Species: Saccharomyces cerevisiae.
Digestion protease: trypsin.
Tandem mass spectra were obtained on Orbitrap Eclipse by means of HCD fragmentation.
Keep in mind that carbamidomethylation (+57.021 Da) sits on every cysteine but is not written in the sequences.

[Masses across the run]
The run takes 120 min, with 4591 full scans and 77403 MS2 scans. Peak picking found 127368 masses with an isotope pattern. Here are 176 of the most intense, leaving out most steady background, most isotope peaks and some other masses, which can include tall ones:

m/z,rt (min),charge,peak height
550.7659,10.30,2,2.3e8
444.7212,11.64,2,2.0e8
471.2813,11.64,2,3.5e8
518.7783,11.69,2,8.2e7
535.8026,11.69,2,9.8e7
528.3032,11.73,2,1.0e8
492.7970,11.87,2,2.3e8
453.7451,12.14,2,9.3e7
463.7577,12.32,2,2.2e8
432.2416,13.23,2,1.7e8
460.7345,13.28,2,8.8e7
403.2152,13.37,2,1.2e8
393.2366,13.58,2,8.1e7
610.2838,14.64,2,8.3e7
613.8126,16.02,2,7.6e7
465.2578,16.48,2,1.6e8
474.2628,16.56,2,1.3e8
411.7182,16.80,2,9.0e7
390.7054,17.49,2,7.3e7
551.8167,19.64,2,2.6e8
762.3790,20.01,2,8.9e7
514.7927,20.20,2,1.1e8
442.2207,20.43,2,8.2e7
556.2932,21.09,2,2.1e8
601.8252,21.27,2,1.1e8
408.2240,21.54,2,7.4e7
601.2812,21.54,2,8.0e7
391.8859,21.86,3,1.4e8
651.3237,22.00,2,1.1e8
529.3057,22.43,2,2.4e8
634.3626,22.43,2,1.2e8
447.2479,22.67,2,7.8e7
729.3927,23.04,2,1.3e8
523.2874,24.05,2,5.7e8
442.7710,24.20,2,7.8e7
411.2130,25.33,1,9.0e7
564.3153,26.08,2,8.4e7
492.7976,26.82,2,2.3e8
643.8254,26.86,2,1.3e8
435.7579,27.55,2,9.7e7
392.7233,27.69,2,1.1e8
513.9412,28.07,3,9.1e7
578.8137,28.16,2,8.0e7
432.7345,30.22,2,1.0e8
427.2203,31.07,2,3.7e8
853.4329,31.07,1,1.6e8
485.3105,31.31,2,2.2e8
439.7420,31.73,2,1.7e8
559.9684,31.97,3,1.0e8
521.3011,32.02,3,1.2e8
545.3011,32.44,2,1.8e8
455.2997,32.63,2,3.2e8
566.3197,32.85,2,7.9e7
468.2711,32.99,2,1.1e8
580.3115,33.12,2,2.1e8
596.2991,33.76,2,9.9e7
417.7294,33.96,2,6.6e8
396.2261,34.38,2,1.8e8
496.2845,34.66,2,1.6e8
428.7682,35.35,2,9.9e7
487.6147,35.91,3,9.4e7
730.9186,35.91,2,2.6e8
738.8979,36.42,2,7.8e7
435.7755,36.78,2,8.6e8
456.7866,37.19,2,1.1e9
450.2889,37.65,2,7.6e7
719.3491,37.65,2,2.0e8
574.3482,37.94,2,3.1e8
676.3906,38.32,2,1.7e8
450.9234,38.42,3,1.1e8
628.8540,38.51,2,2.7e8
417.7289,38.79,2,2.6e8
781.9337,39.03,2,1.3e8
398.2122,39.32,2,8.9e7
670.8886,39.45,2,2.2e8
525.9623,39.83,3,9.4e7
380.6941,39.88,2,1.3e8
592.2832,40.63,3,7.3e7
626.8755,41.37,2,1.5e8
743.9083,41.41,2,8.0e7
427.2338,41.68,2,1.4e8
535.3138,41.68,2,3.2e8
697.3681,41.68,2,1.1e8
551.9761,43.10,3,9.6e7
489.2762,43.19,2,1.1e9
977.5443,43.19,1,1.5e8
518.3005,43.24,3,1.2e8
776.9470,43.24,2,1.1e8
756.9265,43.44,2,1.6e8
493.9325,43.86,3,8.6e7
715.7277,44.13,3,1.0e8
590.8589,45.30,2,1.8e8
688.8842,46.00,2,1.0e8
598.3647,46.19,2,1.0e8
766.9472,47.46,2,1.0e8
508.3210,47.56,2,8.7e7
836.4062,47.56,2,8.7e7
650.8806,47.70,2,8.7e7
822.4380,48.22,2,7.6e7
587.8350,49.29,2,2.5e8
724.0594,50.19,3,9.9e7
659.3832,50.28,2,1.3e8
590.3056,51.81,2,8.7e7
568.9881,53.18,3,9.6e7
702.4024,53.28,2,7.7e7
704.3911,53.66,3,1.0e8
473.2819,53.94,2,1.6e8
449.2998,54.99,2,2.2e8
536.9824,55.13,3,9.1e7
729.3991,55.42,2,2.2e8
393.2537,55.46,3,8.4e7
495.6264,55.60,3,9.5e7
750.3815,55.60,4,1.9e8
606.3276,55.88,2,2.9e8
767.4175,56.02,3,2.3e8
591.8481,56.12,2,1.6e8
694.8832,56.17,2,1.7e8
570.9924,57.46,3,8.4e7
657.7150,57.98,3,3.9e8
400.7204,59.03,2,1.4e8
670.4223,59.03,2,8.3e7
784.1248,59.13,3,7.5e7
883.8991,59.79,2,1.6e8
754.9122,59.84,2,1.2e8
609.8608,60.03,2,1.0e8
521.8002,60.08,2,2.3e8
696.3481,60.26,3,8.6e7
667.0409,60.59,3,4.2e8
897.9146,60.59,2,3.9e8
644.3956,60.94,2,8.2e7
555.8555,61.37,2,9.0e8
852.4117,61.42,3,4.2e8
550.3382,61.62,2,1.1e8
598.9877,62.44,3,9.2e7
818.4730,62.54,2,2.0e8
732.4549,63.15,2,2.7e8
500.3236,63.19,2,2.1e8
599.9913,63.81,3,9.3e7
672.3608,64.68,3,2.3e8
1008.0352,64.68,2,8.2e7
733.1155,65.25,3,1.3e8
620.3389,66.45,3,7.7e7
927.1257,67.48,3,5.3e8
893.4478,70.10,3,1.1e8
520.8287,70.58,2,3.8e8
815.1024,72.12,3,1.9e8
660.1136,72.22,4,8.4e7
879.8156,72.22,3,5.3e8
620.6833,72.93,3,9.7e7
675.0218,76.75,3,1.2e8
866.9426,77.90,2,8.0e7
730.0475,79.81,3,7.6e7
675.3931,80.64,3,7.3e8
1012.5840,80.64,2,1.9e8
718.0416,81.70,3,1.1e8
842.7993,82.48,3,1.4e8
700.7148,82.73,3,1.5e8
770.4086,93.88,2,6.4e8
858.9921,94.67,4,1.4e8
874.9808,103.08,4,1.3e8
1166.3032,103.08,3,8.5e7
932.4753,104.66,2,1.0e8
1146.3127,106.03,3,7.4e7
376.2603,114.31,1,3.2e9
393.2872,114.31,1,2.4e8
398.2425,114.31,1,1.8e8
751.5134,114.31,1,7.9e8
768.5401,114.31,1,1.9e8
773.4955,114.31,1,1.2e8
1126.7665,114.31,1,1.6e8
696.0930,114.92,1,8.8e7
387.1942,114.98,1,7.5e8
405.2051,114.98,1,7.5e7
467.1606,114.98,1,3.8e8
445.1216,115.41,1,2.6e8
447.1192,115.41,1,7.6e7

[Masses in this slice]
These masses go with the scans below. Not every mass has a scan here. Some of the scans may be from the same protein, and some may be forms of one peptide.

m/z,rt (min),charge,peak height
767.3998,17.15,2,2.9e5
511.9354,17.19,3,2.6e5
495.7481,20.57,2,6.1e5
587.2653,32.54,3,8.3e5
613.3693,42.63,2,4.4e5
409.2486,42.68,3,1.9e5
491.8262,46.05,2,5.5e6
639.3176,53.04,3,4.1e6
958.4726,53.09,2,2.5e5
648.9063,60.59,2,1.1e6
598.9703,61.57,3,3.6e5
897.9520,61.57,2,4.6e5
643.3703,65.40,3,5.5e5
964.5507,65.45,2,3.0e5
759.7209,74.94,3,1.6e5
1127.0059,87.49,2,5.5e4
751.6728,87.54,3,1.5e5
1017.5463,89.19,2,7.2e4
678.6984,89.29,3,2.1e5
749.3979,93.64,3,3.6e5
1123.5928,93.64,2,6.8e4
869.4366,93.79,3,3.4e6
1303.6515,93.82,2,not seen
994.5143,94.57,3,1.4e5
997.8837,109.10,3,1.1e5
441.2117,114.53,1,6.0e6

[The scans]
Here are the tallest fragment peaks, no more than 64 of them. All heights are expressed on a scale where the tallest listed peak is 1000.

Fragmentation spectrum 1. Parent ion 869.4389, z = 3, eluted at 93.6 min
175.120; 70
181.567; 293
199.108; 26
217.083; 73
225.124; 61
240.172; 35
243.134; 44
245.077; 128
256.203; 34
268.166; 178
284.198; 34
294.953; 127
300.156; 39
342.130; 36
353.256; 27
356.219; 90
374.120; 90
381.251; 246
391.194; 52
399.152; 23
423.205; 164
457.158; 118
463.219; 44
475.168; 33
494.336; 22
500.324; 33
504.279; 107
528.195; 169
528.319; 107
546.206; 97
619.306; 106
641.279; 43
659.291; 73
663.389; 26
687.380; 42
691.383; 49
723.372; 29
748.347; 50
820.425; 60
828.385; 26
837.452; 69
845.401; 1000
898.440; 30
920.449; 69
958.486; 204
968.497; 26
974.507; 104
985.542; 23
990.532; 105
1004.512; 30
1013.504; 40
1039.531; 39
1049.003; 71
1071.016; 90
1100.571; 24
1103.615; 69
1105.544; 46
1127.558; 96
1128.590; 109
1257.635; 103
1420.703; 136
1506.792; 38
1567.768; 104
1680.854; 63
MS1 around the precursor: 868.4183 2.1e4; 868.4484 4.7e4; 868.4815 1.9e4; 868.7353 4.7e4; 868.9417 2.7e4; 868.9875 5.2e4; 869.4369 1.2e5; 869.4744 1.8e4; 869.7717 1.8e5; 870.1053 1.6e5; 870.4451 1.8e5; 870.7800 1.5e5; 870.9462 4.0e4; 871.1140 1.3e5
Possible peptides:
1. DEETALPK[Acetyl]LFYEK[Acetyl]LPEDISER	high
Protein: Uracil phosphoribosyltransferase (FUR1, P18562)
Peaks accounted for: 175.12 [y1]; 217.08 [a2]; 240.17 [PK[Acetyl]-CO internal]; 245.08 [b2]; 256.20 [K[Acetyl]L-CO internal]; 268.17 [PK[Acetyl] internal]; 284.20 [K[Acetyl]L internal]; 300.16 [EK[Acetyl] internal]; 342.13 [PED internal]; 374.12 [b3]; 381.25 [LPK[Acetyl] internal]; 391.19 [y3]; 423.21 [y7++]; 457.16 [b4-H2O]; 463.22 [YEK[Acetyl] internal]; 475.17 [b4]; 494.34 [LPK[Acetyl]L internal]; 504.28 [y4]; 528.20 [b5-H2O]; 528.32 [PK[Acetyl]LF internal]; 546.21 [b5]; 619.31 [y5]; 641.28 [b6-H2O]; 659.29 [b6]; 691.38 [PK[Acetyl]LFY internal]; 748.35 [y6]; 820.43 [PK[Acetyl]LFYE internal]; 845.40 [y7]; 958.49 [y8]; 974.51 [y15++]; 1039.53 [b9]; 1128.59 [y9]; 1257.64 [y10]; 1420.70 [y11]; 1567.77 [y12]; 1680.85 [y13]

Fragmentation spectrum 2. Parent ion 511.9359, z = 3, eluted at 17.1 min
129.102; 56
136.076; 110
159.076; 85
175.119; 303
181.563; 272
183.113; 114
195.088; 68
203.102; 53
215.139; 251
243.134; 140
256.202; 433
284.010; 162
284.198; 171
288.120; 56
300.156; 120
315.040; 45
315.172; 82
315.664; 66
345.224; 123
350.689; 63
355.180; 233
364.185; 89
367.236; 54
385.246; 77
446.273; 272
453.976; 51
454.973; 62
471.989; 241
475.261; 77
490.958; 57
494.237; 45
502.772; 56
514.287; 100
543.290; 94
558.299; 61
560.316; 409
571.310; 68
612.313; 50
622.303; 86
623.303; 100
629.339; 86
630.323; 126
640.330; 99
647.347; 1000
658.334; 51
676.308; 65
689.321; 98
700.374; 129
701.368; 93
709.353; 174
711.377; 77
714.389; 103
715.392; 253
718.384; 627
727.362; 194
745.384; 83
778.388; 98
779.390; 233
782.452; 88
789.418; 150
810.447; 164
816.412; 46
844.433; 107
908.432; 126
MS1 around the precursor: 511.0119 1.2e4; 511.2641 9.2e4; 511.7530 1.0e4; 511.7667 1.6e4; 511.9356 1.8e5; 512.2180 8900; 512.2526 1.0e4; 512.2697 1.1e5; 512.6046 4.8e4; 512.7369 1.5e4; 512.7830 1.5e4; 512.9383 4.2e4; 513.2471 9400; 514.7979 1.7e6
Possible peptides:
1. K[Acetyl]ITEGSSAASNTK[Acetyl]R	moderate
Protein: Silent chromatin protein ESC1 (ESC1, Q03661), if the peptide is right
Peaks accounted for: 159.08 [SA internal]; 175.12 [y1]; 215.14 [IT internal]; 256.20 [a2]; 284.20 [b2]; 288.12 [TEG internal]; 315.17 [y5-H2O++]; 315.66 [y5-NH3++]; 345.22 [y2]; 350.69 [y6-H2O++]; 364.19 [b7-H2O++]; 367.24 [b3-H2O]; 385.25 [b3]; 446.27 [y3]; 514.29 [b4]; 543.29 [y4-NH3]; 560.32 [y4]; 571.31 [b5]; 629.34 [y5-H2O]; 630.32 [y5-NH3]; 640.33 [b6-H2O]; 647.35 [y5]; 700.37 [y6-H2O]; 718.38 [y6]; 727.36 [b7-H2O]; 789.42 [y7]; 816.41 [b8]

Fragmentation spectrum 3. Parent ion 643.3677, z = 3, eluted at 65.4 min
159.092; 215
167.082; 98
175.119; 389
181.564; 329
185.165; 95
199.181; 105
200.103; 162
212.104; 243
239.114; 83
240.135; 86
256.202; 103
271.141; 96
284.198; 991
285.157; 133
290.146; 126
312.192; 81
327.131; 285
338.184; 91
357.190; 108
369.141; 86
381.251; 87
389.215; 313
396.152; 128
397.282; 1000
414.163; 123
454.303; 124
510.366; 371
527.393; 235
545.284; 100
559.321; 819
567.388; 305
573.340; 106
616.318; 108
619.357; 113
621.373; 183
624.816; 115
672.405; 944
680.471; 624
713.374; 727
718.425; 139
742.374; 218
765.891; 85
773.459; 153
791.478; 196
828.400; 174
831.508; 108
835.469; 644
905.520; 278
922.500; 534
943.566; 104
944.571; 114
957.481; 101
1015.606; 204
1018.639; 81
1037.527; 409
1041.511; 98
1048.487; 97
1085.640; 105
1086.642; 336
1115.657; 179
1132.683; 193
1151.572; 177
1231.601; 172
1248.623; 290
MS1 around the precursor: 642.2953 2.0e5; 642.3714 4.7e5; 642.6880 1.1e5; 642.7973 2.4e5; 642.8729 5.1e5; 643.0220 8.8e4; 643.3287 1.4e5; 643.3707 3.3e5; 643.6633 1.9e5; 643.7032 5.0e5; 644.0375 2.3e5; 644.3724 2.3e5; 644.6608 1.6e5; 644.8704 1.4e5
Possible peptides:
1. IK[Acetyl]IIK[Acetyl]PNDSYIK[Acetyl]VDR	high
Protein: Serine/threonine-protein phosphatase 2B catalytic subunit A1 (CNA1, P23287)
Peaks accounted for: 175.12 [y1]; 212.10 [PN internal]; 256.20 [a2]; 284.20 [b2]; 290.15 [y2]; 327.13 [PND internal]; 381.25 [IK[Acetyl]P internal]; 389.22 [y3]; 397.28 [b3]; 414.16 [PNDS internal]; 510.37 [b4]; 559.32 [y4]; 567.39 [K[Acetyl]IIK[Acetyl] internal]; 624.82 [y10++]; 672.41 [y5]; 680.47 [b5]; 835.47 [y6]; 922.50 [y7]; 1037.53 [y8]; 1151.57 [y9]; 1231.60 [y10-NH3]; 1248.62 [y10]

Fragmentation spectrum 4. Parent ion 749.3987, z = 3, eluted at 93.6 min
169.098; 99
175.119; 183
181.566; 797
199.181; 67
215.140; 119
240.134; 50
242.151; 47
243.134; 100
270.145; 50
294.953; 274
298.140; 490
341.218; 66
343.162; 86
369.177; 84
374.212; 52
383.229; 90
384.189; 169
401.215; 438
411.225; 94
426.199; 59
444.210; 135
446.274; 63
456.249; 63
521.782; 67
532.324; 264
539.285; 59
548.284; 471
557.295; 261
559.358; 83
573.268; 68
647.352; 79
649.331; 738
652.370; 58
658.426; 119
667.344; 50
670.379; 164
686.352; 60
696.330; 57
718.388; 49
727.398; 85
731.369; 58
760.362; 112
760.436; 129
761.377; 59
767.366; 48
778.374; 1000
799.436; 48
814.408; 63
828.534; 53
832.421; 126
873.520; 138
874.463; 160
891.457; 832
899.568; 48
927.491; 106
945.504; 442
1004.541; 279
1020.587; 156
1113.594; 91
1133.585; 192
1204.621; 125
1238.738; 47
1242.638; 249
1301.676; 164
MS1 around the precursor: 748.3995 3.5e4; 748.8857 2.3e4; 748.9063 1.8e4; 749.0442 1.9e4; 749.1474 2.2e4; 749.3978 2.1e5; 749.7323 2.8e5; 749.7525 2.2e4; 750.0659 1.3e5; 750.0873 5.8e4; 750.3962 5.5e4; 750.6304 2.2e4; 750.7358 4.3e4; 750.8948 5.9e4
Possible peptides:
1. ITDGK[Acetyl]IGFAPAEILETFPER	very high
Protein: Bud site selection protein 14 (BUD14, P27637)
Peaks accounted for: 169.10 [AP internal]; 175.12 [y1]; 215.14 [b2]; 240.13 [APA internal]; 243.13 [EI internal]; 270.15 [b5-H2O++]; 298.14 [PAE internal]; 341.22 [GK[Acetyl]I internal]; 343.16 [DGK[Acetyl] internal]; 369.18 [b4-H2O]; 384.19 [y3-NH3]; 401.22 [y3]; 411.23 [PAEI internal]; 444.21 [TDGK[Acetyl] internal]; 456.25 [DGK[Acetyl]I internal]; 521.78 [b10++]; 539.29 [b5-H2O]; 548.28 [y4]; 557.30 [b5]; 649.33 [y5]; 652.37 [b6-H2O]; 670.38 [b6]; 727.40 [b7]; 760.36 [y6-H2O]; 778.37 [y6]; 799.44 [b15++]; 874.46 [b8]; 891.46 [y7]; 927.49 [b9-H2O]; 945.50 [b9]; 1004.54 [y8]; 1113.59 [b11]; 1133.59 [y9]; 1204.62 [y10]; 1242.64 [b12]; 1301.68 [y11]

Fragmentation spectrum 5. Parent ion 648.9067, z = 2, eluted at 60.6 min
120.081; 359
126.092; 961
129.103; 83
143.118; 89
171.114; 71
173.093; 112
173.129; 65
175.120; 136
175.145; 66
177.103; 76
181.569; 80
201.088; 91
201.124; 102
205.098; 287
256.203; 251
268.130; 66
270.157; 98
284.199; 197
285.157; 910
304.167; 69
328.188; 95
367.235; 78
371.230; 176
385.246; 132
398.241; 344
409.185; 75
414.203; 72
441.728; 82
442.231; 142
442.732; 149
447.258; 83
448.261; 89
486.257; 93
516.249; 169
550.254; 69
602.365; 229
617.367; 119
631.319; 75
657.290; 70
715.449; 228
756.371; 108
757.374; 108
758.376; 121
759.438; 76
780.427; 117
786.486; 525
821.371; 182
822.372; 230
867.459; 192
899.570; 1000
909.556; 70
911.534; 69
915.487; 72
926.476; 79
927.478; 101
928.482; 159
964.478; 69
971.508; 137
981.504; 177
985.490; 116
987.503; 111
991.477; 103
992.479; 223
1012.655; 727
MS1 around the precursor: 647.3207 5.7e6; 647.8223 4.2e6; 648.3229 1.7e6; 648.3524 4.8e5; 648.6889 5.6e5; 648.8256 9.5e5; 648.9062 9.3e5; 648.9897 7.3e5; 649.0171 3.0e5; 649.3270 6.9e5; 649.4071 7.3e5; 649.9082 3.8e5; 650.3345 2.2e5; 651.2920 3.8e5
Possible peptides:
1. NK[Acetyl]ILAIAK[Acetyl]VSR	high
Protein: Serine/threonine-protein phosphatase 2B catalytic subunit A1 (CNA1, P23287)
Peaks accounted for: 126.09 [immonium K(ac)-NH3]; 143.12 [immonium K(ac)]; 175.12 [y1]; 268.13 [b2-NH3]; 285.16 [b2]; 398.24 [b3]; 602.37 [y5]; 715.45 [y6]; 786.49 [y7]; 899.57 [y8]; 1012.66 [y9]

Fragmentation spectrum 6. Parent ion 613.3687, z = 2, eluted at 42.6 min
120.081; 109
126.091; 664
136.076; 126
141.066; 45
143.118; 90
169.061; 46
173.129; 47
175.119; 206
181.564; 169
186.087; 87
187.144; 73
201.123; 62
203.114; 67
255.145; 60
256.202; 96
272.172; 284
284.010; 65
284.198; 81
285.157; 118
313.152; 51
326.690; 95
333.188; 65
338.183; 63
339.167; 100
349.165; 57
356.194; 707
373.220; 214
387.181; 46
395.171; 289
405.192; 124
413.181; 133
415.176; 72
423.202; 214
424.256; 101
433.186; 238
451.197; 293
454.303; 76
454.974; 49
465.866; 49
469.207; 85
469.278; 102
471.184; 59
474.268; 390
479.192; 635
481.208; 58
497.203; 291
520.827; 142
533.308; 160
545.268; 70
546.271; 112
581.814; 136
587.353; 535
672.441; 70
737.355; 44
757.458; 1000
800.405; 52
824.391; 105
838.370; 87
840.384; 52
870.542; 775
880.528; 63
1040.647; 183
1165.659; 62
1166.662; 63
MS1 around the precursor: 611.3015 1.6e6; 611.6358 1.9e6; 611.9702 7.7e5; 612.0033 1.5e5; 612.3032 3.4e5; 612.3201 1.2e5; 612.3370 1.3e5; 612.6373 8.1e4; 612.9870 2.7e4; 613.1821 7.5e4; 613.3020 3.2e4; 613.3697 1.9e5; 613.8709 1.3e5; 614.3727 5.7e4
Possible peptides:
1. ANK[Acetyl]LK[Acetyl]LTTPR	high
Protein: Silent chromatin protein ESC1 (ESC1, Q03661)
Peaks accounted for: 126.09 [immonium K(ac)-NH3]; 143.12 [immonium K(ac)]; 169.06 [b2-NH3]; 175.12 [y1]; 186.09 [b2]; 255.15 [y2-NH3]; 256.20 [K[Acetyl]L-CO internal]; 272.17 [y2]; 284.20 [K[Acetyl]L internal]; 285.16 [NK[Acetyl] internal]; 338.18 [b3-H2O]; 339.17 [b3-NH3]; 356.19 [b3]; 373.22 [y3]; 454.30 [K[Acetyl]LK[Acetyl] internal]; 469.28 [b4]; 474.27 [y4]; 520.83 [y8++]; 587.35 [y5]; 757.46 [y6]; 870.54 [y7]; 1040.65 [y8]

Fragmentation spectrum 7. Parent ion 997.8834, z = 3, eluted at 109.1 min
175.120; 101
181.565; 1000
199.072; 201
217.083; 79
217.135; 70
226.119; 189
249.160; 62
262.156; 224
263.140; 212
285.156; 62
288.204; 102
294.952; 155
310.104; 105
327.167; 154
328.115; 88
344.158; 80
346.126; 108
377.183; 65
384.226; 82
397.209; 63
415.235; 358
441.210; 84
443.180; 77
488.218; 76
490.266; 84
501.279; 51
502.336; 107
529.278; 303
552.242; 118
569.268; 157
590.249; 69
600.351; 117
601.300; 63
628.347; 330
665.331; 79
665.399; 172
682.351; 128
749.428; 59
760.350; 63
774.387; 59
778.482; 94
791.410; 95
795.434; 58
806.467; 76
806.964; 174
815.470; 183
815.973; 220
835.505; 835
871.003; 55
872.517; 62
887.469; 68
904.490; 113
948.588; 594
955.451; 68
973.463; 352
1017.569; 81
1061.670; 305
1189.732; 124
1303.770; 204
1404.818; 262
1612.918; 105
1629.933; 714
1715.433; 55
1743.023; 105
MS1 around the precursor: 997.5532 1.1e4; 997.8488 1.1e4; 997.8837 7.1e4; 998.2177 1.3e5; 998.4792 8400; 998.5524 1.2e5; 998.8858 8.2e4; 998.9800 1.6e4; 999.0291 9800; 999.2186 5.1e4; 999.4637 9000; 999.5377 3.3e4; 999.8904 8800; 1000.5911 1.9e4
Possible peptides:
1. [Acetyl]-SSEPFK[Acetyl]NVYLLPQTNQLLGLYTIIR	very high
Protein: Uracil phosphoribosyltransferase (FUR1, P18562)
Peaks accounted for: 175.12 [y1]; 199.07 [b2-H2O]; 217.08 [b2]; 226.12 [PQ internal]; 263.14 [VY internal]; 285.16 [K[Acetyl]N internal]; 288.20 [y2]; 327.17 [PQT internal]; 328.12 [b3-H2O]; 344.16 [QTN internal]; 346.13 [b3]; 377.18 [NVY internal]; 384.23 [K[Acetyl]NV internal]; 415.24 [PFK[Acetyl] internal]; 441.21 [PQTN internal]; 443.18 [b4]; 490.27 [NVYL internal]; 502.34 [y4]; 529.28 [PFK[Acetyl]N internal]; 569.27 [PQTNQ internal]; 590.25 [b5]; 628.35 [PFK[Acetyl]NV internal]; 665.40 [y5]; 682.35 [PQTNQL internal]; 760.35 [b6]; 778.48 [y6]; 791.41 [PFK[Acetyl]NVY internal]; 806.47 [y14-H2O++]; 806.96 [y14-NH3++]; 815.47 [y14++]; 815.97 [y14++ M+1]; 835.51 [y7]; 948.59 [y8]; 955.45 [b8-H2O]; 973.46 [b8]; 1061.67 [y9]; 1189.73 [y10]; 1303.77 [y11]; 1404.82 [y12]; 1612.92 [y14-NH3]; 1629.93 [y14]; 1743.02 [y15]

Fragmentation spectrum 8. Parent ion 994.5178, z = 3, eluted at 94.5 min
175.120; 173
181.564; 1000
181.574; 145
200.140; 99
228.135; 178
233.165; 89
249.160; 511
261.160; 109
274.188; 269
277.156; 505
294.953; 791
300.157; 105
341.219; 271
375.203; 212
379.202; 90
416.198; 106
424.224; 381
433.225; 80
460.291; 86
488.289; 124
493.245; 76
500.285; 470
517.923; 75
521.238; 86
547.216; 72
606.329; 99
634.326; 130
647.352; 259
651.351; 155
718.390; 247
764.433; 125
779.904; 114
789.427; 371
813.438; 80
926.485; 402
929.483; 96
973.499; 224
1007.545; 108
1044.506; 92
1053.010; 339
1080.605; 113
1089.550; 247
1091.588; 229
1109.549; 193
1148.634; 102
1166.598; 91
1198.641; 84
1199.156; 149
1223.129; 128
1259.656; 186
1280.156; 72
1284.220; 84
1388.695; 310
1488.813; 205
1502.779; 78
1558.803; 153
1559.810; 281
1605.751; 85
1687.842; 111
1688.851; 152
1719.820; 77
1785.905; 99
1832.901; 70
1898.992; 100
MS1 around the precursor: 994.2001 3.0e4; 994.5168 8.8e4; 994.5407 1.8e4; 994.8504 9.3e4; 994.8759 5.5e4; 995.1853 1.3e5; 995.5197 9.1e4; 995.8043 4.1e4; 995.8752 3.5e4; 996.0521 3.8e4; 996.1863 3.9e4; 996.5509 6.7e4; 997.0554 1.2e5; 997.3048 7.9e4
Possible peptides:
1. IYFLNLICSK[Acetyl]EGIEK[Acetyl]YHAAFPEVR	high
Protein: Uracil phosphoribosyltransferase (FUR1, P18562)
Peaks accounted for: 175.12 [y1]; 200.14 [LN-CO internal]; 228.14 [LN internal]; 233.17 [FL-CO internal]; 249.16 [a2]; 261.16 [FL internal]; 274.19 [y2]; 277.16 [b2]; 300.16 [K[Acetyl]E internal]; 341.22 [LNL internal]; 375.20 [FLN internal]; 424.22 [b3]; 488.29 [FLNL internal]; 500.29 [y4]; 547.22 [CSK[Acetyl]E internal]; 634.33 [b5-NH3]; 647.35 [y5]; 651.35 [b5]; 718.39 [y6]; 764.43 [b6]; 779.90 [y13++]; 789.43 [y7]; 926.49 [y8]; 929.48 [y15++]; 1044.51 [y17-NH3++]; 1053.01 [y17++]; 1089.55 [y9]; 1109.55 [y18++]; 1223.13 [y20++]; 1259.66 [y10]; 1388.70 [y11]; 1558.80 [y13]; 1559.81 [y13 M+1]; 1687.84 [y14]; 1688.85 [y14 M+1]

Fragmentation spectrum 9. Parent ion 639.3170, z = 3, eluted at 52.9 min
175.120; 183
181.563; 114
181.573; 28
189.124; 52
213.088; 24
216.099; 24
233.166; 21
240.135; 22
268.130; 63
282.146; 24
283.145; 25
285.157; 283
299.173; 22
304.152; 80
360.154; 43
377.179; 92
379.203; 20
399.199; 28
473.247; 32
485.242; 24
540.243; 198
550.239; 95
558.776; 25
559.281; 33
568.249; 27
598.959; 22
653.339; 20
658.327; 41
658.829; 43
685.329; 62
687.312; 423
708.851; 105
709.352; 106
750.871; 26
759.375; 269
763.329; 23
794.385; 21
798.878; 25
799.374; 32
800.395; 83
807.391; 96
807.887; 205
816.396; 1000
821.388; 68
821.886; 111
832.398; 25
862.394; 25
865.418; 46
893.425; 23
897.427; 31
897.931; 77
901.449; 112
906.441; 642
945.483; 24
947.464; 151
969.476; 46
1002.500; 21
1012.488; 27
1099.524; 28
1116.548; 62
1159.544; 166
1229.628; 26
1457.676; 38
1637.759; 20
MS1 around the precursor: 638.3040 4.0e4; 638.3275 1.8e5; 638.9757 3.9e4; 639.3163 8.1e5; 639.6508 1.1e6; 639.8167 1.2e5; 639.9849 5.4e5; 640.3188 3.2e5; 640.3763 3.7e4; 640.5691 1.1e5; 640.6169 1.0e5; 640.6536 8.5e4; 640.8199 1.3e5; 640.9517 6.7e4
Possible peptides:
1. NK[Acetyl]NTTRPDFIFYSDR	very high
Protein: Uracil phosphoribosyltransferase (FUR1, P18562)
Peaks accounted for: 175.12 [y1]; 213.09 [PD internal]; 216.10 [NT internal]; 268.13 [b2-NH3]; 285.16 [b2]; 360.15 [y3-NH3]; 377.18 [y3]; 379.20 [b6++]; 399.20 [b3]; 473.25 [NTTR internal]; 485.24 [b8++]; 540.24 [y4]; 558.78 [b9++]; 559.28 [b9++ M+1]; 658.33 [y10++]; 658.83 [y10++ M+1]; 687.31 [y5]; 708.85 [y11++]; 709.35 [y11++ M+1]; 759.38 [y12++]; 800.40 [y6]; 807.39 [y13-H2O++]; 807.89 [y13-NH3++]; 816.40 [y13++]; 901.45 [y14++]; 947.46 [y7]; 969.48 [b8]; 1099.52 [b9-NH3]; 1116.55 [b9]; 1159.54 [y9]; 1229.63 [b10]

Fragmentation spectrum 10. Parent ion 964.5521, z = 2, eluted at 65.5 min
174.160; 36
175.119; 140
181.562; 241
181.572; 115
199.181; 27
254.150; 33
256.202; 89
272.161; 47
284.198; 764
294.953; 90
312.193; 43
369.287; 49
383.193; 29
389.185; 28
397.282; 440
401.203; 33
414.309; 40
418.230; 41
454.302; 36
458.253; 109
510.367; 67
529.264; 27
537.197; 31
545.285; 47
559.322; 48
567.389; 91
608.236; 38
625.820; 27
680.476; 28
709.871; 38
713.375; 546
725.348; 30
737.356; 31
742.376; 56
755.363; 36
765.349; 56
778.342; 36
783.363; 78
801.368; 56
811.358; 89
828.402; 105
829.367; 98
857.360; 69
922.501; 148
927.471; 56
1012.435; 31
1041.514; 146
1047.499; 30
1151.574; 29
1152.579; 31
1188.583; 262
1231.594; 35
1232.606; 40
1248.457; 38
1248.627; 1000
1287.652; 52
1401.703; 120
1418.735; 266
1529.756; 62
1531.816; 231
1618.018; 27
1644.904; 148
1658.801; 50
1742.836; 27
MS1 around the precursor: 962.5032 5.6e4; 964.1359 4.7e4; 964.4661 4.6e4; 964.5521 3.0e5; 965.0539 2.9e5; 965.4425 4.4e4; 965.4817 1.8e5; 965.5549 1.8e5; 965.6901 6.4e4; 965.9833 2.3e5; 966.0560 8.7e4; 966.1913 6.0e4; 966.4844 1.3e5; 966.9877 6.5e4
The same neutral mass as scan 3, at another charge and at about the same time. The peaks in common include that scan's b3, b4, b5, y1, y4, y7, y9 and y10.
Possible peptides:
1. IK[Acetyl]IIK[Acetyl]PNDSYIK[Acetyl]VDR	high
Protein: Serine/threonine-protein phosphatase 2B catalytic subunit A1 (CNA1, P23287)
Peaks accounted for: 175.12 [y1]; 256.20 [a2]; 284.20 [b2]; 369.29 [a3]; 397.28 [b3]; 510.37 [b4]; 559.32 [y4]; 567.39 [K[Acetyl]IIK[Acetyl] internal]; 680.48 [b5]; 709.87 [y11++]; 922.50 [y7]; 1151.57 [y9]; 1152.58 [y9 M+1]; 1231.59 [y10-NH3]; 1232.61 [y10-NH3 M+1]; 1248.63 [y10]; 1401.70 [y11-NH3]; 1418.74 [y11]; 1531.82 [y12]; 1644.90 [y13]

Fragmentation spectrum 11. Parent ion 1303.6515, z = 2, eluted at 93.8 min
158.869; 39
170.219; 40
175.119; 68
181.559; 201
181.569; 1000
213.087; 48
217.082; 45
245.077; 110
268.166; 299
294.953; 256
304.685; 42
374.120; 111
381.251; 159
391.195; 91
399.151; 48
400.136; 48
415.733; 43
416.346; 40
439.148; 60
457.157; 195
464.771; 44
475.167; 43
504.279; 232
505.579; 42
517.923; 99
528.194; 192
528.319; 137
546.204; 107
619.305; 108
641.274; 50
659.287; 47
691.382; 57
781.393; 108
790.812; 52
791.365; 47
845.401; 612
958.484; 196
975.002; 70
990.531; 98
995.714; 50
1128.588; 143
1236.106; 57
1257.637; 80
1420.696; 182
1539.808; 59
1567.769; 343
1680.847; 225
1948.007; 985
Same neutral mass as scan 1, at another charge and at about the same time. Recurring here: that scan's y5, y7, y8, y9, y10, y11, y12 and y13.
Possible peptides:
1. DEETALPK[Acetyl]LFYEK[Acetyl]LPEDISER	high
Protein: Uracil phosphoribosyltransferase (FUR1, P18562)
Peaks accounted for: 175.12 [y1]; 217.08 [a2]; 245.08 [b2]; 268.17 [PK[Acetyl] internal]; 374.12 [b3]; 381.25 [LPK[Acetyl] internal]; 391.20 [y3]; 457.16 [b4-H2O]; 475.17 [b4]; 504.28 [y4]; 528.19 [b5-H2O]; 528.32 [PK[Acetyl]LF internal]; 546.20 [b5]; 619.31 [y5]; 641.27 [b6-H2O]; 659.29 [b6]; 691.38 [PK[Acetyl]LFY internal]; 845.40 [y7]; 958.48 [y8]; 1128.59 [y9]; 1257.64 [y10]; 1420.70 [y11]; 1567.77 [y12]; 1680.85 [y13]; 1948.01 [y15]

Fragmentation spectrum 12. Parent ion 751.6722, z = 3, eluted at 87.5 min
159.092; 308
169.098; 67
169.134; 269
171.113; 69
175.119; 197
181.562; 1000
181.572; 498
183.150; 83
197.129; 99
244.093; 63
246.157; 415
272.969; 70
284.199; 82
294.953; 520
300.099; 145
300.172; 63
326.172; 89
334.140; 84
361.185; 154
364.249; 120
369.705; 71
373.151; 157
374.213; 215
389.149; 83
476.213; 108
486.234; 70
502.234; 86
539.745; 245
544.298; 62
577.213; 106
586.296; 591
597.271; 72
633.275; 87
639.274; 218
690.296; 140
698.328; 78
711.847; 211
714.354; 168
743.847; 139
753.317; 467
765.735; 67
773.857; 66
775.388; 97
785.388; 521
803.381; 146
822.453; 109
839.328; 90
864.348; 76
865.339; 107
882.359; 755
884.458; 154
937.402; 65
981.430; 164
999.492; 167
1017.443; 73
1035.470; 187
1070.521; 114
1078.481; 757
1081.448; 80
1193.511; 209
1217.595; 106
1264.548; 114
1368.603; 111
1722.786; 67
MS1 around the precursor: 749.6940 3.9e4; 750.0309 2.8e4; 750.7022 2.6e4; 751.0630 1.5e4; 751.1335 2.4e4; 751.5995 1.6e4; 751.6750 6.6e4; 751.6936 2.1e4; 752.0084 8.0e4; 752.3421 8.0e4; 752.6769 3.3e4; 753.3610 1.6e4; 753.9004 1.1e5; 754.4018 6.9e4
Possible peptides:
1. GLMCDLLWADPVENYDDAR	very high
Protein: Serine/threonine-protein phosphatase 2B catalytic subunit A1 (CNA1, P23287)
Peaks accounted for: 159.09 [immonium W]; 171.11 [b2]; 175.12 [y1]; 246.16 [y2]; 326.17 [PVE internal]; 361.19 [y3]; 373.15 [WAD internal]; 389.15 [CDL internal]; 476.21 [y4]; 486.23 [LWAD internal]; 502.23 [CDLL internal]; 539.75 [y9++]; 577.21 [b5]; 639.27 [y5]; 690.30 [b6]; 753.32 [y6]; 775.39 [a7]; 803.38 [b7]; 864.35 [y7-H2O]; 865.34 [y7-NH3]; 882.36 [y7]; 981.43 [y8]; 1078.48 [y9]; 1193.51 [y10]; 1264.55 [y11]

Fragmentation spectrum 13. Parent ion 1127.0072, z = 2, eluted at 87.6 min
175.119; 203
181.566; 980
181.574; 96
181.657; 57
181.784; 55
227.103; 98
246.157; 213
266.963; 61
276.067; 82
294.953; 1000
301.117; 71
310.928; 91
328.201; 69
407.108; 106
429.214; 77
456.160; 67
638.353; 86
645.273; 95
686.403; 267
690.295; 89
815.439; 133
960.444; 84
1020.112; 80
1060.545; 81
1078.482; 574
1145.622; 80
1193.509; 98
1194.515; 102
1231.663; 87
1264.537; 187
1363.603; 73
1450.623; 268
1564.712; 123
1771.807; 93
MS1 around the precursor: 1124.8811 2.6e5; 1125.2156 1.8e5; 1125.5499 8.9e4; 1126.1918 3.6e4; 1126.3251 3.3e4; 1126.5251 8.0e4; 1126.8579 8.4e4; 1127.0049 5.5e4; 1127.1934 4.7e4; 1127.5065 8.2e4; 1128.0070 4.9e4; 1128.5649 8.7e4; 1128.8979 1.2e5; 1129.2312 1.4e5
Same neutral mass as scan 12, in a different charge state and at about the same time. The peaks in common include scan 12's b6, y1, y2, y9, y10 and y11.
Possible peptides:
1. GLMCDLLWADPVENYDDAR	high
Protein: Serine/threonine-protein phosphatase 2B catalytic subunit A1 (CNA1, P23287)
Peaks accounted for: 175.12 [y1]; 246.16 [y2]; 407.11 [MCD internal]; 690.30 [b6]; 1078.48 [y9]; 1193.51 [y10]; 1194.52 [y10 M+1]; 1264.54 [y11]; 1450.62 [y12]

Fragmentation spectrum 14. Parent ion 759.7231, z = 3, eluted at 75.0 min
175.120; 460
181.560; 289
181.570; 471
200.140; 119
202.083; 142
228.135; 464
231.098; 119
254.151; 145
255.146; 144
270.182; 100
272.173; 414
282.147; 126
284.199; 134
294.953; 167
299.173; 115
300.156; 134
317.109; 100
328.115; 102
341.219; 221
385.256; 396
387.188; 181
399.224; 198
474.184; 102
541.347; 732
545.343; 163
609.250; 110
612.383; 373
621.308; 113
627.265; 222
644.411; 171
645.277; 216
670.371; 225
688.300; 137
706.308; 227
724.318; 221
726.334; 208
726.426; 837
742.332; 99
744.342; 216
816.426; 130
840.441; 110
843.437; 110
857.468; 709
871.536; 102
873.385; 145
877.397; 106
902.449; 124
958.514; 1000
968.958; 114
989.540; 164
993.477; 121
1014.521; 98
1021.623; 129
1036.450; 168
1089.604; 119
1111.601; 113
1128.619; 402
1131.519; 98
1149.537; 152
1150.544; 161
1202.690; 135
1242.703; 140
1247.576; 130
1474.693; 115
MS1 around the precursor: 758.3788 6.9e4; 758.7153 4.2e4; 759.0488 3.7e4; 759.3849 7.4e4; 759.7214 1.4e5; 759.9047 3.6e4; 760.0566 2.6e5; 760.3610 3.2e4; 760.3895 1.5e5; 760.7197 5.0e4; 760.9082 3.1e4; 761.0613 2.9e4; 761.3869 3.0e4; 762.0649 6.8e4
Possible peptides:
1. EESEK[Acetyl]VEYLK[Acetyl]TMNAGVLPR	high
Protein: Serine/threonine-protein phosphatase 2B catalytic subunit A1 (CNA1, P23287)
Peaks accounted for: 175.12 [y1]; 228.14 [AGV internal]; 231.10 [a2]; 255.15 [y2-NH3]; 270.18 [K[Acetyl]V internal]; 272.17 [y2]; 282.15 [EK[Acetyl]-H2O internal]; 284.20 [LK[Acetyl] internal]; 300.16 [EK[Acetyl] internal]; 328.12 [b3-H2O]; 341.22 [AGVL internal]; 385.26 [y3]; 387.19 [SEK[Acetyl] internal]; 399.22 [EK[Acetyl]V internal]; 541.35 [y5]; 612.38 [y6]; 627.27 [b5-H2O]; 645.28 [b5]; 726.33 [b6-H2O]; 726.43 [y7]; 744.34 [b6]; 840.44 [y8-NH3]; 857.47 [y8]; 873.39 [b7]; 958.51 [y9]; 1036.45 [b8]; 1111.60 [y10-NH3]; 1128.62 [y10]; 1131.52 [b9-H2O]; 1149.54 [b9]; 1150.54 [b9 M+1]

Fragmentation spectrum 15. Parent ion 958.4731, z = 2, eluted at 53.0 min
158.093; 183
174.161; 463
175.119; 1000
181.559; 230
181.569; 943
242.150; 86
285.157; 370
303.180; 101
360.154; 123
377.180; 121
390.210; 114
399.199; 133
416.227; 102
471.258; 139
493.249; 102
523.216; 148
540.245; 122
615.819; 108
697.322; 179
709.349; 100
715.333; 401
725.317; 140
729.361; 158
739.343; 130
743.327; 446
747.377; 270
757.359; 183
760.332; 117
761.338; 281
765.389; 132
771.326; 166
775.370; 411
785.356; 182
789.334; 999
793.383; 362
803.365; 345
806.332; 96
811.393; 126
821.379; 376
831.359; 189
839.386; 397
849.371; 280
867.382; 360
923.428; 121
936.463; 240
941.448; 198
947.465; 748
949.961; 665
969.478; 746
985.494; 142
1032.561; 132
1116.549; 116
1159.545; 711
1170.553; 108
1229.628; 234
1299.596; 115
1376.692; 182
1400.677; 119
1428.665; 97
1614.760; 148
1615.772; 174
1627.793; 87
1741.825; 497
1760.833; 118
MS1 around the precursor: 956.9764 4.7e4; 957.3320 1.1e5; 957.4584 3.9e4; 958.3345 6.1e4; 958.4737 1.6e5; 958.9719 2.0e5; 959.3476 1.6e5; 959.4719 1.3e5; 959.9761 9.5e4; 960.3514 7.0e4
Same neutral mass as scan 9, at another charge and at about the same time. Recurring here: scan 9's b8, b9, b10, y1, y3, y4, y7 and y9.
Possible peptides:
1. NK[Acetyl]NTTRPDFIFYSDR	very high
Protein: Uracil phosphoribosyltransferase (FUR1, P18562)
Peaks accounted for: 158.09 [y1-NH3]; 175.12 [y1]; 285.16 [b2]; 360.15 [y3-NH3]; 377.18 [y3]; 399.20 [b3]; 523.22 [y4-NH3]; 540.25 [y4]; 947.47 [y7]; 949.96 [precursor-NH3++]; 969.48 [b8]; 1116.55 [b9]; 1159.55 [y9]; 1229.63 [b10]; 1376.69 [b11]; 1614.76 [y13-NH3]; 1615.77 [y13-NH3 M+1]; 1741.83 [b14]

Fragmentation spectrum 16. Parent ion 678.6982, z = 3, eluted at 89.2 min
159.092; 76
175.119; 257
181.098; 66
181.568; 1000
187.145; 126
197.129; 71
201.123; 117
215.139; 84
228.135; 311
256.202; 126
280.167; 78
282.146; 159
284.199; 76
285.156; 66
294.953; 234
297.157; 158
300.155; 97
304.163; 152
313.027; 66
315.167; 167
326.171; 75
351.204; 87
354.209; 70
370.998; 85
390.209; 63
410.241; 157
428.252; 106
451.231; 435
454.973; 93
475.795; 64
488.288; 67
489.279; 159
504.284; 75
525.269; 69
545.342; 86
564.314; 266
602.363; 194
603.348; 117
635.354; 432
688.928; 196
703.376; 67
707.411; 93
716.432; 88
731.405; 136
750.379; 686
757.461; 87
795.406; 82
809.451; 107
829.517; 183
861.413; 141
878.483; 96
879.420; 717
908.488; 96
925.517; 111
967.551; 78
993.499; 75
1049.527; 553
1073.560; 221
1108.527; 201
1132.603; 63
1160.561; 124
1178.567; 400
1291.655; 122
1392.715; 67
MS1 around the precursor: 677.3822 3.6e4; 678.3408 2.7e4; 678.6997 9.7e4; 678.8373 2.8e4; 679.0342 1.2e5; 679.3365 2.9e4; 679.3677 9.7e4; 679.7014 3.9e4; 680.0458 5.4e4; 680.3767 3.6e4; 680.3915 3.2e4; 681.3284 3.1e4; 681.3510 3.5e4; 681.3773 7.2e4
Possible peptides:
1. GK[Acetyl]SILTTLEK[Acetyl]EDALFER	high
Protein: Silent chromatin protein ESC1 (ESC1, Q03661)
Peaks accounted for: 175.12 [y1]; 187.15 [LT-CO internal]; 197.13 [LT-H2O internal]; 201.12 [SI internal]; 215.14 [LT internal]; 228.14 [b2]; 282.15 [EK[Acetyl]-H2O internal]; 297.16 [b3-H2O]; 300.16 [EK[Acetyl] internal]; 304.16 [y2]; 315.17 [b3]; 410.24 [b4-H2O]; 428.25 [b4]; 451.23 [y3]; 525.27 [y8++]; 564.31 [y4]; 635.35 [y5]; 750.38 [y6]; 795.41 [y13-NH3++]; 861.41 [y7-H2O]; 879.42 [y7]; 967.55 [b9-H2O]; 1049.53 [y8]; 1160.56 [y9-H2O]; 1178.57 [y9]; 1291.66 [y10]; 1392.72 [y11]

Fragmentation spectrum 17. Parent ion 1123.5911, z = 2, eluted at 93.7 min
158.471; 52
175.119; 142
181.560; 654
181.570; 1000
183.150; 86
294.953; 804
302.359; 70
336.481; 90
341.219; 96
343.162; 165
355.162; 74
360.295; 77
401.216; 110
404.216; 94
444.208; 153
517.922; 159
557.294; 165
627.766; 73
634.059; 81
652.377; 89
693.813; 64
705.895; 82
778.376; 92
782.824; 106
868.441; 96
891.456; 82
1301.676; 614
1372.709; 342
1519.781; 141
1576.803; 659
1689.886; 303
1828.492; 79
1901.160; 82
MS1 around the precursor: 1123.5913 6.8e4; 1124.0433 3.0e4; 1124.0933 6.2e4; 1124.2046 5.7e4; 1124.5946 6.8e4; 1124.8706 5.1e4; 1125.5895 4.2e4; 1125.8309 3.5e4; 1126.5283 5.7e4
Same neutral mass as scan 4, at another charge and at about the same time. Recurring here: scan 4's b5, y1, y3, y6, y7 and y11.
Possible peptides:
1. ITDGK[Acetyl]IGFAPAEILETFPER	high
Protein: Bud site selection protein 14 (BUD14, P27637)
Peaks accounted for: 175.12 [y1]; 341.22 [GK[Acetyl]I internal]; 343.16 [DGK[Acetyl] internal]; 401.22 [y3]; 444.21 [TDGK[Acetyl] internal]; 557.29 [b5]; 778.38 [y6]; 891.46 [y7]; 1301.68 [y11]; 1372.71 [y12]; 1519.78 [y13]; 1576.80 [y14]; 1689.89 [y15]

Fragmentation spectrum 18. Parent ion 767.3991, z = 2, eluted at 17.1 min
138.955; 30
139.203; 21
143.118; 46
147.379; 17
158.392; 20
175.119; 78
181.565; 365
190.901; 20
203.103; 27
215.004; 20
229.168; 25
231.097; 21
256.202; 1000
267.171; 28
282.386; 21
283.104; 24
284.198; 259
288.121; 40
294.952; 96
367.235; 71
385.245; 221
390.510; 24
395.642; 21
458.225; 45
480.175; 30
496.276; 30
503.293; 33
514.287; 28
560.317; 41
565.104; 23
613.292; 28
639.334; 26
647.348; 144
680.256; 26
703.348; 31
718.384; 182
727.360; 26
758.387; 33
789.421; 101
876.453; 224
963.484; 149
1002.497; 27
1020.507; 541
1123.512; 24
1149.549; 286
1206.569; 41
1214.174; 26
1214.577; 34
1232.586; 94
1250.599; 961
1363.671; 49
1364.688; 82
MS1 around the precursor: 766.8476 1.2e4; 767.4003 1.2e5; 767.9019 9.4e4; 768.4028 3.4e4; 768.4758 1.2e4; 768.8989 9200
Possible peptides:
1. K[Acetyl]ITEGSSAASNTK[Acetyl]R	high
Protein: Silent chromatin protein ESC1 (ESC1, Q03661)
Peaks accounted for: 143.12 [a1]; 175.12 [y1]; 203.10 [TE-CO internal]; 231.10 [TE internal]; 256.20 [a2]; 267.17 [b2-NH3]; 284.20 [b2]; 288.12 [TEG internal]; 367.24 [b3-H2O]; 385.25 [b3]; 496.28 [b4-H2O]; 514.29 [b4]; 560.32 [y4]; 647.35 [y5]; 718.38 [y6]; 727.36 [b7-H2O]; 758.39 [precursor-H2O++]; 789.42 [y7]; 876.45 [y8]; 963.48 [y9]; 1002.50 [y10-H2O]; 1020.51 [y10]; 1149.55 [y11]; 1232.59 [y12-H2O]; 1250.60 [y12]; 1363.67 [y13]

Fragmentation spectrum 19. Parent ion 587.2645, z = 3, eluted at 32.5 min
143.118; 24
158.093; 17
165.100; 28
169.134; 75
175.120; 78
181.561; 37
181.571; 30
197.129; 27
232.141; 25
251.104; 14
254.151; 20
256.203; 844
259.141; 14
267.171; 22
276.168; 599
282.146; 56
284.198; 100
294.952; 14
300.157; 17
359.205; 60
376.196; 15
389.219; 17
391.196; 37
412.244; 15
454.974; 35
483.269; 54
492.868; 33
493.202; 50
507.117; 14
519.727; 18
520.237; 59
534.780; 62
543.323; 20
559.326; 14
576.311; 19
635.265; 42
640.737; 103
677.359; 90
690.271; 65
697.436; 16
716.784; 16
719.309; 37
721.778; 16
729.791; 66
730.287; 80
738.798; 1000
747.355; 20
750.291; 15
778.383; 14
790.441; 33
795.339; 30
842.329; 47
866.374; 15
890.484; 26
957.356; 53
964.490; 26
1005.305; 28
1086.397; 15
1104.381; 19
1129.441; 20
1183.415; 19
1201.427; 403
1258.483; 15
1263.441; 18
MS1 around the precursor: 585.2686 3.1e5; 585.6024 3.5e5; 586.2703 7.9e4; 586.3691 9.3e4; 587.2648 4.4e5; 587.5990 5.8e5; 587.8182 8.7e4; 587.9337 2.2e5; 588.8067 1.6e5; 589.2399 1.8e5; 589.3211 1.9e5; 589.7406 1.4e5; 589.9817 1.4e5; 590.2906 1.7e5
Possible peptides: no reliable match

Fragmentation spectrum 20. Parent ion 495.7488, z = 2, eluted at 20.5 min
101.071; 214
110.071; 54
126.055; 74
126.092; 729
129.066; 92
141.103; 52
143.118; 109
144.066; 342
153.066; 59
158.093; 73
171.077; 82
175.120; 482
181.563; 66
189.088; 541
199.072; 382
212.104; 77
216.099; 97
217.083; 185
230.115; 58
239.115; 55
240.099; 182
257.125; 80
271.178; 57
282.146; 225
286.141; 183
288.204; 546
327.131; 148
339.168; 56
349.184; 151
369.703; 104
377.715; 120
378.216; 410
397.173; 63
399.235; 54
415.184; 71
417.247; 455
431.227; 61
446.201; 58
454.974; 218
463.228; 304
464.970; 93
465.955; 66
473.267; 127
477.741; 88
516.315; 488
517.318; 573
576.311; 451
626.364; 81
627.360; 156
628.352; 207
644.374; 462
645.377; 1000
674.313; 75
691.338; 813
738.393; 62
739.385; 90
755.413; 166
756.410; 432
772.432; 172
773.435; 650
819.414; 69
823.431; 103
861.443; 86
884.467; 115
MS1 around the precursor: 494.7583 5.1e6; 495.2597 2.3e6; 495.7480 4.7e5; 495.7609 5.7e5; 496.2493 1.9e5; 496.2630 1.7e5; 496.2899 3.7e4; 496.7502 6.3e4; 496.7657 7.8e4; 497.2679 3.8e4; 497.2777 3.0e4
Possible peptides:
1. [Acetyl]-SK[Acetyl]DLNSSR	very high
Protein: Serine/threonine-protein phosphatase 2B catalytic subunit A1 (CNA1, P23287)
Peaks accounted for: 126.09 [immonium K(ac)-NH3]; 143.12 [immonium K(ac)]; 158.09 [y1-NH3]; 175.12 [y1]; 282.15 [b2-H2O]; 349.18 [y3]; 397.17 [b3-H2O]; 415.18 [b3]; 431.23 [y7++]; 446.20 [y4-NH3]; 463.23 [y4]; 576.31 [y5]; 674.31 [y6-NH3]; 691.34 [y6]; 861.44 [y7]
Likely interfering peptide: DTQQVELR (2+, m/z 494.76): 217.08 [b2]; 288.20 [y2]; 417.25 [y3]; 516.32 [y4]; 644.37 [y5]; 772.43 [y6]

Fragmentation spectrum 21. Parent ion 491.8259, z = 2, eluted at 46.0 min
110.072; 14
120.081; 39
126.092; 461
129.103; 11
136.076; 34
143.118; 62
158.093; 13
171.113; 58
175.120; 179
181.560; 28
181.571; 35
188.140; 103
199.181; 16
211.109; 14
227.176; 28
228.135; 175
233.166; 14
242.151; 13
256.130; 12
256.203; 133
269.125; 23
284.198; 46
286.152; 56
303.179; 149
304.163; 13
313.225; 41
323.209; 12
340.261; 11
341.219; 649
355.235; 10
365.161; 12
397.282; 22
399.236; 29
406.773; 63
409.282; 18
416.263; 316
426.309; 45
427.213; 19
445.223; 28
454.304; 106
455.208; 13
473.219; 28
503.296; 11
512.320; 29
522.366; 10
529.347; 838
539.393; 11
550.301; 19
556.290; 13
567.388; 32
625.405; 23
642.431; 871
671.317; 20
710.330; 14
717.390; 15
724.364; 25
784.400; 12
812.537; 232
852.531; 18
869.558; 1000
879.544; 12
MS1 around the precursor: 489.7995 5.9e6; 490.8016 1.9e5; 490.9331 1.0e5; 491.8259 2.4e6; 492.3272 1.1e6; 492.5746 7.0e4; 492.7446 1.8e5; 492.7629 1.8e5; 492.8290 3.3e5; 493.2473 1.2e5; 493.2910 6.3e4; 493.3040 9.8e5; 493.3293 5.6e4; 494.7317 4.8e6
Possible peptides:
1. IGK[Acetyl]ILIQR	very high
Protein: Uracil phosphoribosyltransferase (FUR1, P18562)
Peaks accounted for: 126.09 [immonium K(ac)-NH3]; 143.12 [a2]; 158.09 [y1-NH3]; 171.11 [b2]; 175.12 [y1]; 199.18 [IL-CO internal]; 227.18 [IL internal]; 228.14 [GK[Acetyl] internal]; 242.15 [IQ internal]; 284.20 [b5++]; 286.15 [y2-NH3]; 303.18 [y2]; 313.23 [a3]; 323.21 [b3-H2O]; 340.26 [ILI internal]; 341.22 [b3]; 355.24 [LIQ internal]; 397.28 [K[Acetyl]IL internal]; 399.24 [y3-NH3]; 406.77 [y6++]; 416.26 [y3]; 426.31 [a4]; 454.30 [b4]; 512.32 [y4-NH3]; 529.35 [y4]; 539.39 [a5]; 567.39 [b5]; 625.41 [y5-NH3]; 642.43 [y5]; 812.54 [y6]; 852.53 [y7-NH3]; 869.56 [y7]

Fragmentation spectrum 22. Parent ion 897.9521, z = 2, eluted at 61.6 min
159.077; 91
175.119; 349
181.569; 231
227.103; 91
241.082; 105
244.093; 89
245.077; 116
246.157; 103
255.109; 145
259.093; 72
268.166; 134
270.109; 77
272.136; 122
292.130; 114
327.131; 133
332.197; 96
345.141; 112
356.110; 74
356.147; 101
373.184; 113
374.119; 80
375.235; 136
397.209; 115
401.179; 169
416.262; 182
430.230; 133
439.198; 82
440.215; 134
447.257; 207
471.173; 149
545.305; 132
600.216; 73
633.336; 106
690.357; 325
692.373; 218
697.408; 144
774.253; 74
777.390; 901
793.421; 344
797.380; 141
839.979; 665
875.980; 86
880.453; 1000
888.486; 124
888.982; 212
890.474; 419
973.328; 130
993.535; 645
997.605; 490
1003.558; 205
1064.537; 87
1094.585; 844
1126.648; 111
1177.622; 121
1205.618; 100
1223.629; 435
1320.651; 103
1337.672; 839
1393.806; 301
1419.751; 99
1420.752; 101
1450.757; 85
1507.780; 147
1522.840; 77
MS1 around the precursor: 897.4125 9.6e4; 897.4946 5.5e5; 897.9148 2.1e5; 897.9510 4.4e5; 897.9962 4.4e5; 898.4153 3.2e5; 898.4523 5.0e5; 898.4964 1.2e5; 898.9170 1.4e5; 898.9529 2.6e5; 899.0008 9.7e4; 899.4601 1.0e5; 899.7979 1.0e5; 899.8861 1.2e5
Possible peptides:
1. GTEGLNETLSTFEK[Acetyl]AR	very high
Protein: Serine/threonine-protein phosphatase 2B catalytic subunit A1 (CNA1, P23287)
Peaks accounted for: 159.08 [b2]; 175.12 [y1]; 244.09 [NE internal]; 246.16 [y2]; 270.11 [b3-H2O]; 327.13 [b4-H2O]; 345.14 [b4]; 416.26 [y3]; 440.22 [b5-H2O]; 545.31 [y4]; 692.37 [y5]; 793.42 [y6]; 880.45 [y7]; 993.54 [y8]; 1094.59 [y9]; 1205.62 [y10-H2O]; 1223.63 [y10]; 1320.65 [y11-NH3]; 1337.67 [y11]; 1450.76 [y12]; 1507.78 [y13]

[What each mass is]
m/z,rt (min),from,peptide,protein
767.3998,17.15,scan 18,K[Acetyl]ITEGSSAASNTK[Acetyl]R,ESC1
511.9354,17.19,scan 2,K[Acetyl]ITEGSSAASNTK[Acetyl]R (uncertain),"ESC1, if the peptide is right"
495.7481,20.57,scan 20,[Acetyl]-SK[Acetyl]DLNSSR,CNA1
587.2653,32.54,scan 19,not assigned,-
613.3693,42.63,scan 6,ANK[Acetyl]LK[Acetyl]LTTPR,ESC1
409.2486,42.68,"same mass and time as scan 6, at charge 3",ANK[Acetyl]LK[Acetyl]LTTPR,ESC1
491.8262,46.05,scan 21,IGK[Acetyl]ILIQR,FUR1
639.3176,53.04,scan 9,NK[Acetyl]NTTRPDFIFYSDR,FUR1
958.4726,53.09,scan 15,NK[Acetyl]NTTRPDFIFYSDR,FUR1
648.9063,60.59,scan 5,NK[Acetyl]ILAIAK[Acetyl]VSR,CNA1
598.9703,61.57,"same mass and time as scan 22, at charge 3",GTEGLNETLSTFEK[Acetyl]AR,CNA1
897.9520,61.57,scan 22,GTEGLNETLSTFEK[Acetyl]AR,CNA1
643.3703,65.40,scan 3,IK[Acetyl]IIK[Acetyl]PNDSYIK[Acetyl]VDR,CNA1
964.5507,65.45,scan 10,IK[Acetyl]IIK[Acetyl]PNDSYIK[Acetyl]VDR,CNA1
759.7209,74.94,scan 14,EESEK[Acetyl]VEYLK[Acetyl]TMNAGVLPR,CNA1
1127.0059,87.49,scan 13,GLMCDLLWADPVENYDDAR,CNA1
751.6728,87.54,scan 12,GLMCDLLWADPVENYDDAR,CNA1
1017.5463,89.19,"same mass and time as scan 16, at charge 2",GK[Acetyl]SILTTLEK[Acetyl]EDALFER,ESC1
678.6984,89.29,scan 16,GK[Acetyl]SILTTLEK[Acetyl]EDALFER,ESC1
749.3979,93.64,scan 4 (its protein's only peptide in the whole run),ITDGK[Acetyl]IGFAPAEILETFPER,BUD14 (rests on one peptide)
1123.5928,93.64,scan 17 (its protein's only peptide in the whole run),ITDGK[Acetyl]IGFAPAEILETFPER,BUD14 (rests on one peptide)
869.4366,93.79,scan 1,DEETALPK[Acetyl]LFYEK[Acetyl]LPEDISER,FUR1
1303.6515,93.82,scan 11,DEETALPK[Acetyl]LFYEK[Acetyl]LPEDISER,FUR1
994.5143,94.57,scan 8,IYFLNLICSK[Acetyl]EGIEK[Acetyl]YHAAFPEVR,FUR1
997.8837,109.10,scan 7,[Acetyl]-SSEPFK[Acetyl]NVYLLPQTNQLLGLYTIIR,FUR1
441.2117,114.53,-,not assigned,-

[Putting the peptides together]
- Scans 1, 7, 8, 9, 11, 15 and 21: 5 peptides of Uracil phosphoribosyltransferase (FUR1, P18562). These scans cover residues 2-41, 103-131 and 163-186 of its 216 residues.
- Scans 3, 5, 10, 12, 13, 14, 20 and 22: 6 peptides of Serine/threonine-protein phosphatase 2B catalytic subunit A1 (CNA1, P23287). These scans cover residues 2-24, 254-272, 460-470, 477-495 and 501-516 of its 553 residues.
- Scans 6, 16 and 18: 3 peptides of Silent chromatin protein ESC1 (ESC1, Q03661). These scans cover residues 12-21, 99-115 and 1626-1639 of its 1658 residues. Scan 2 may belong here too.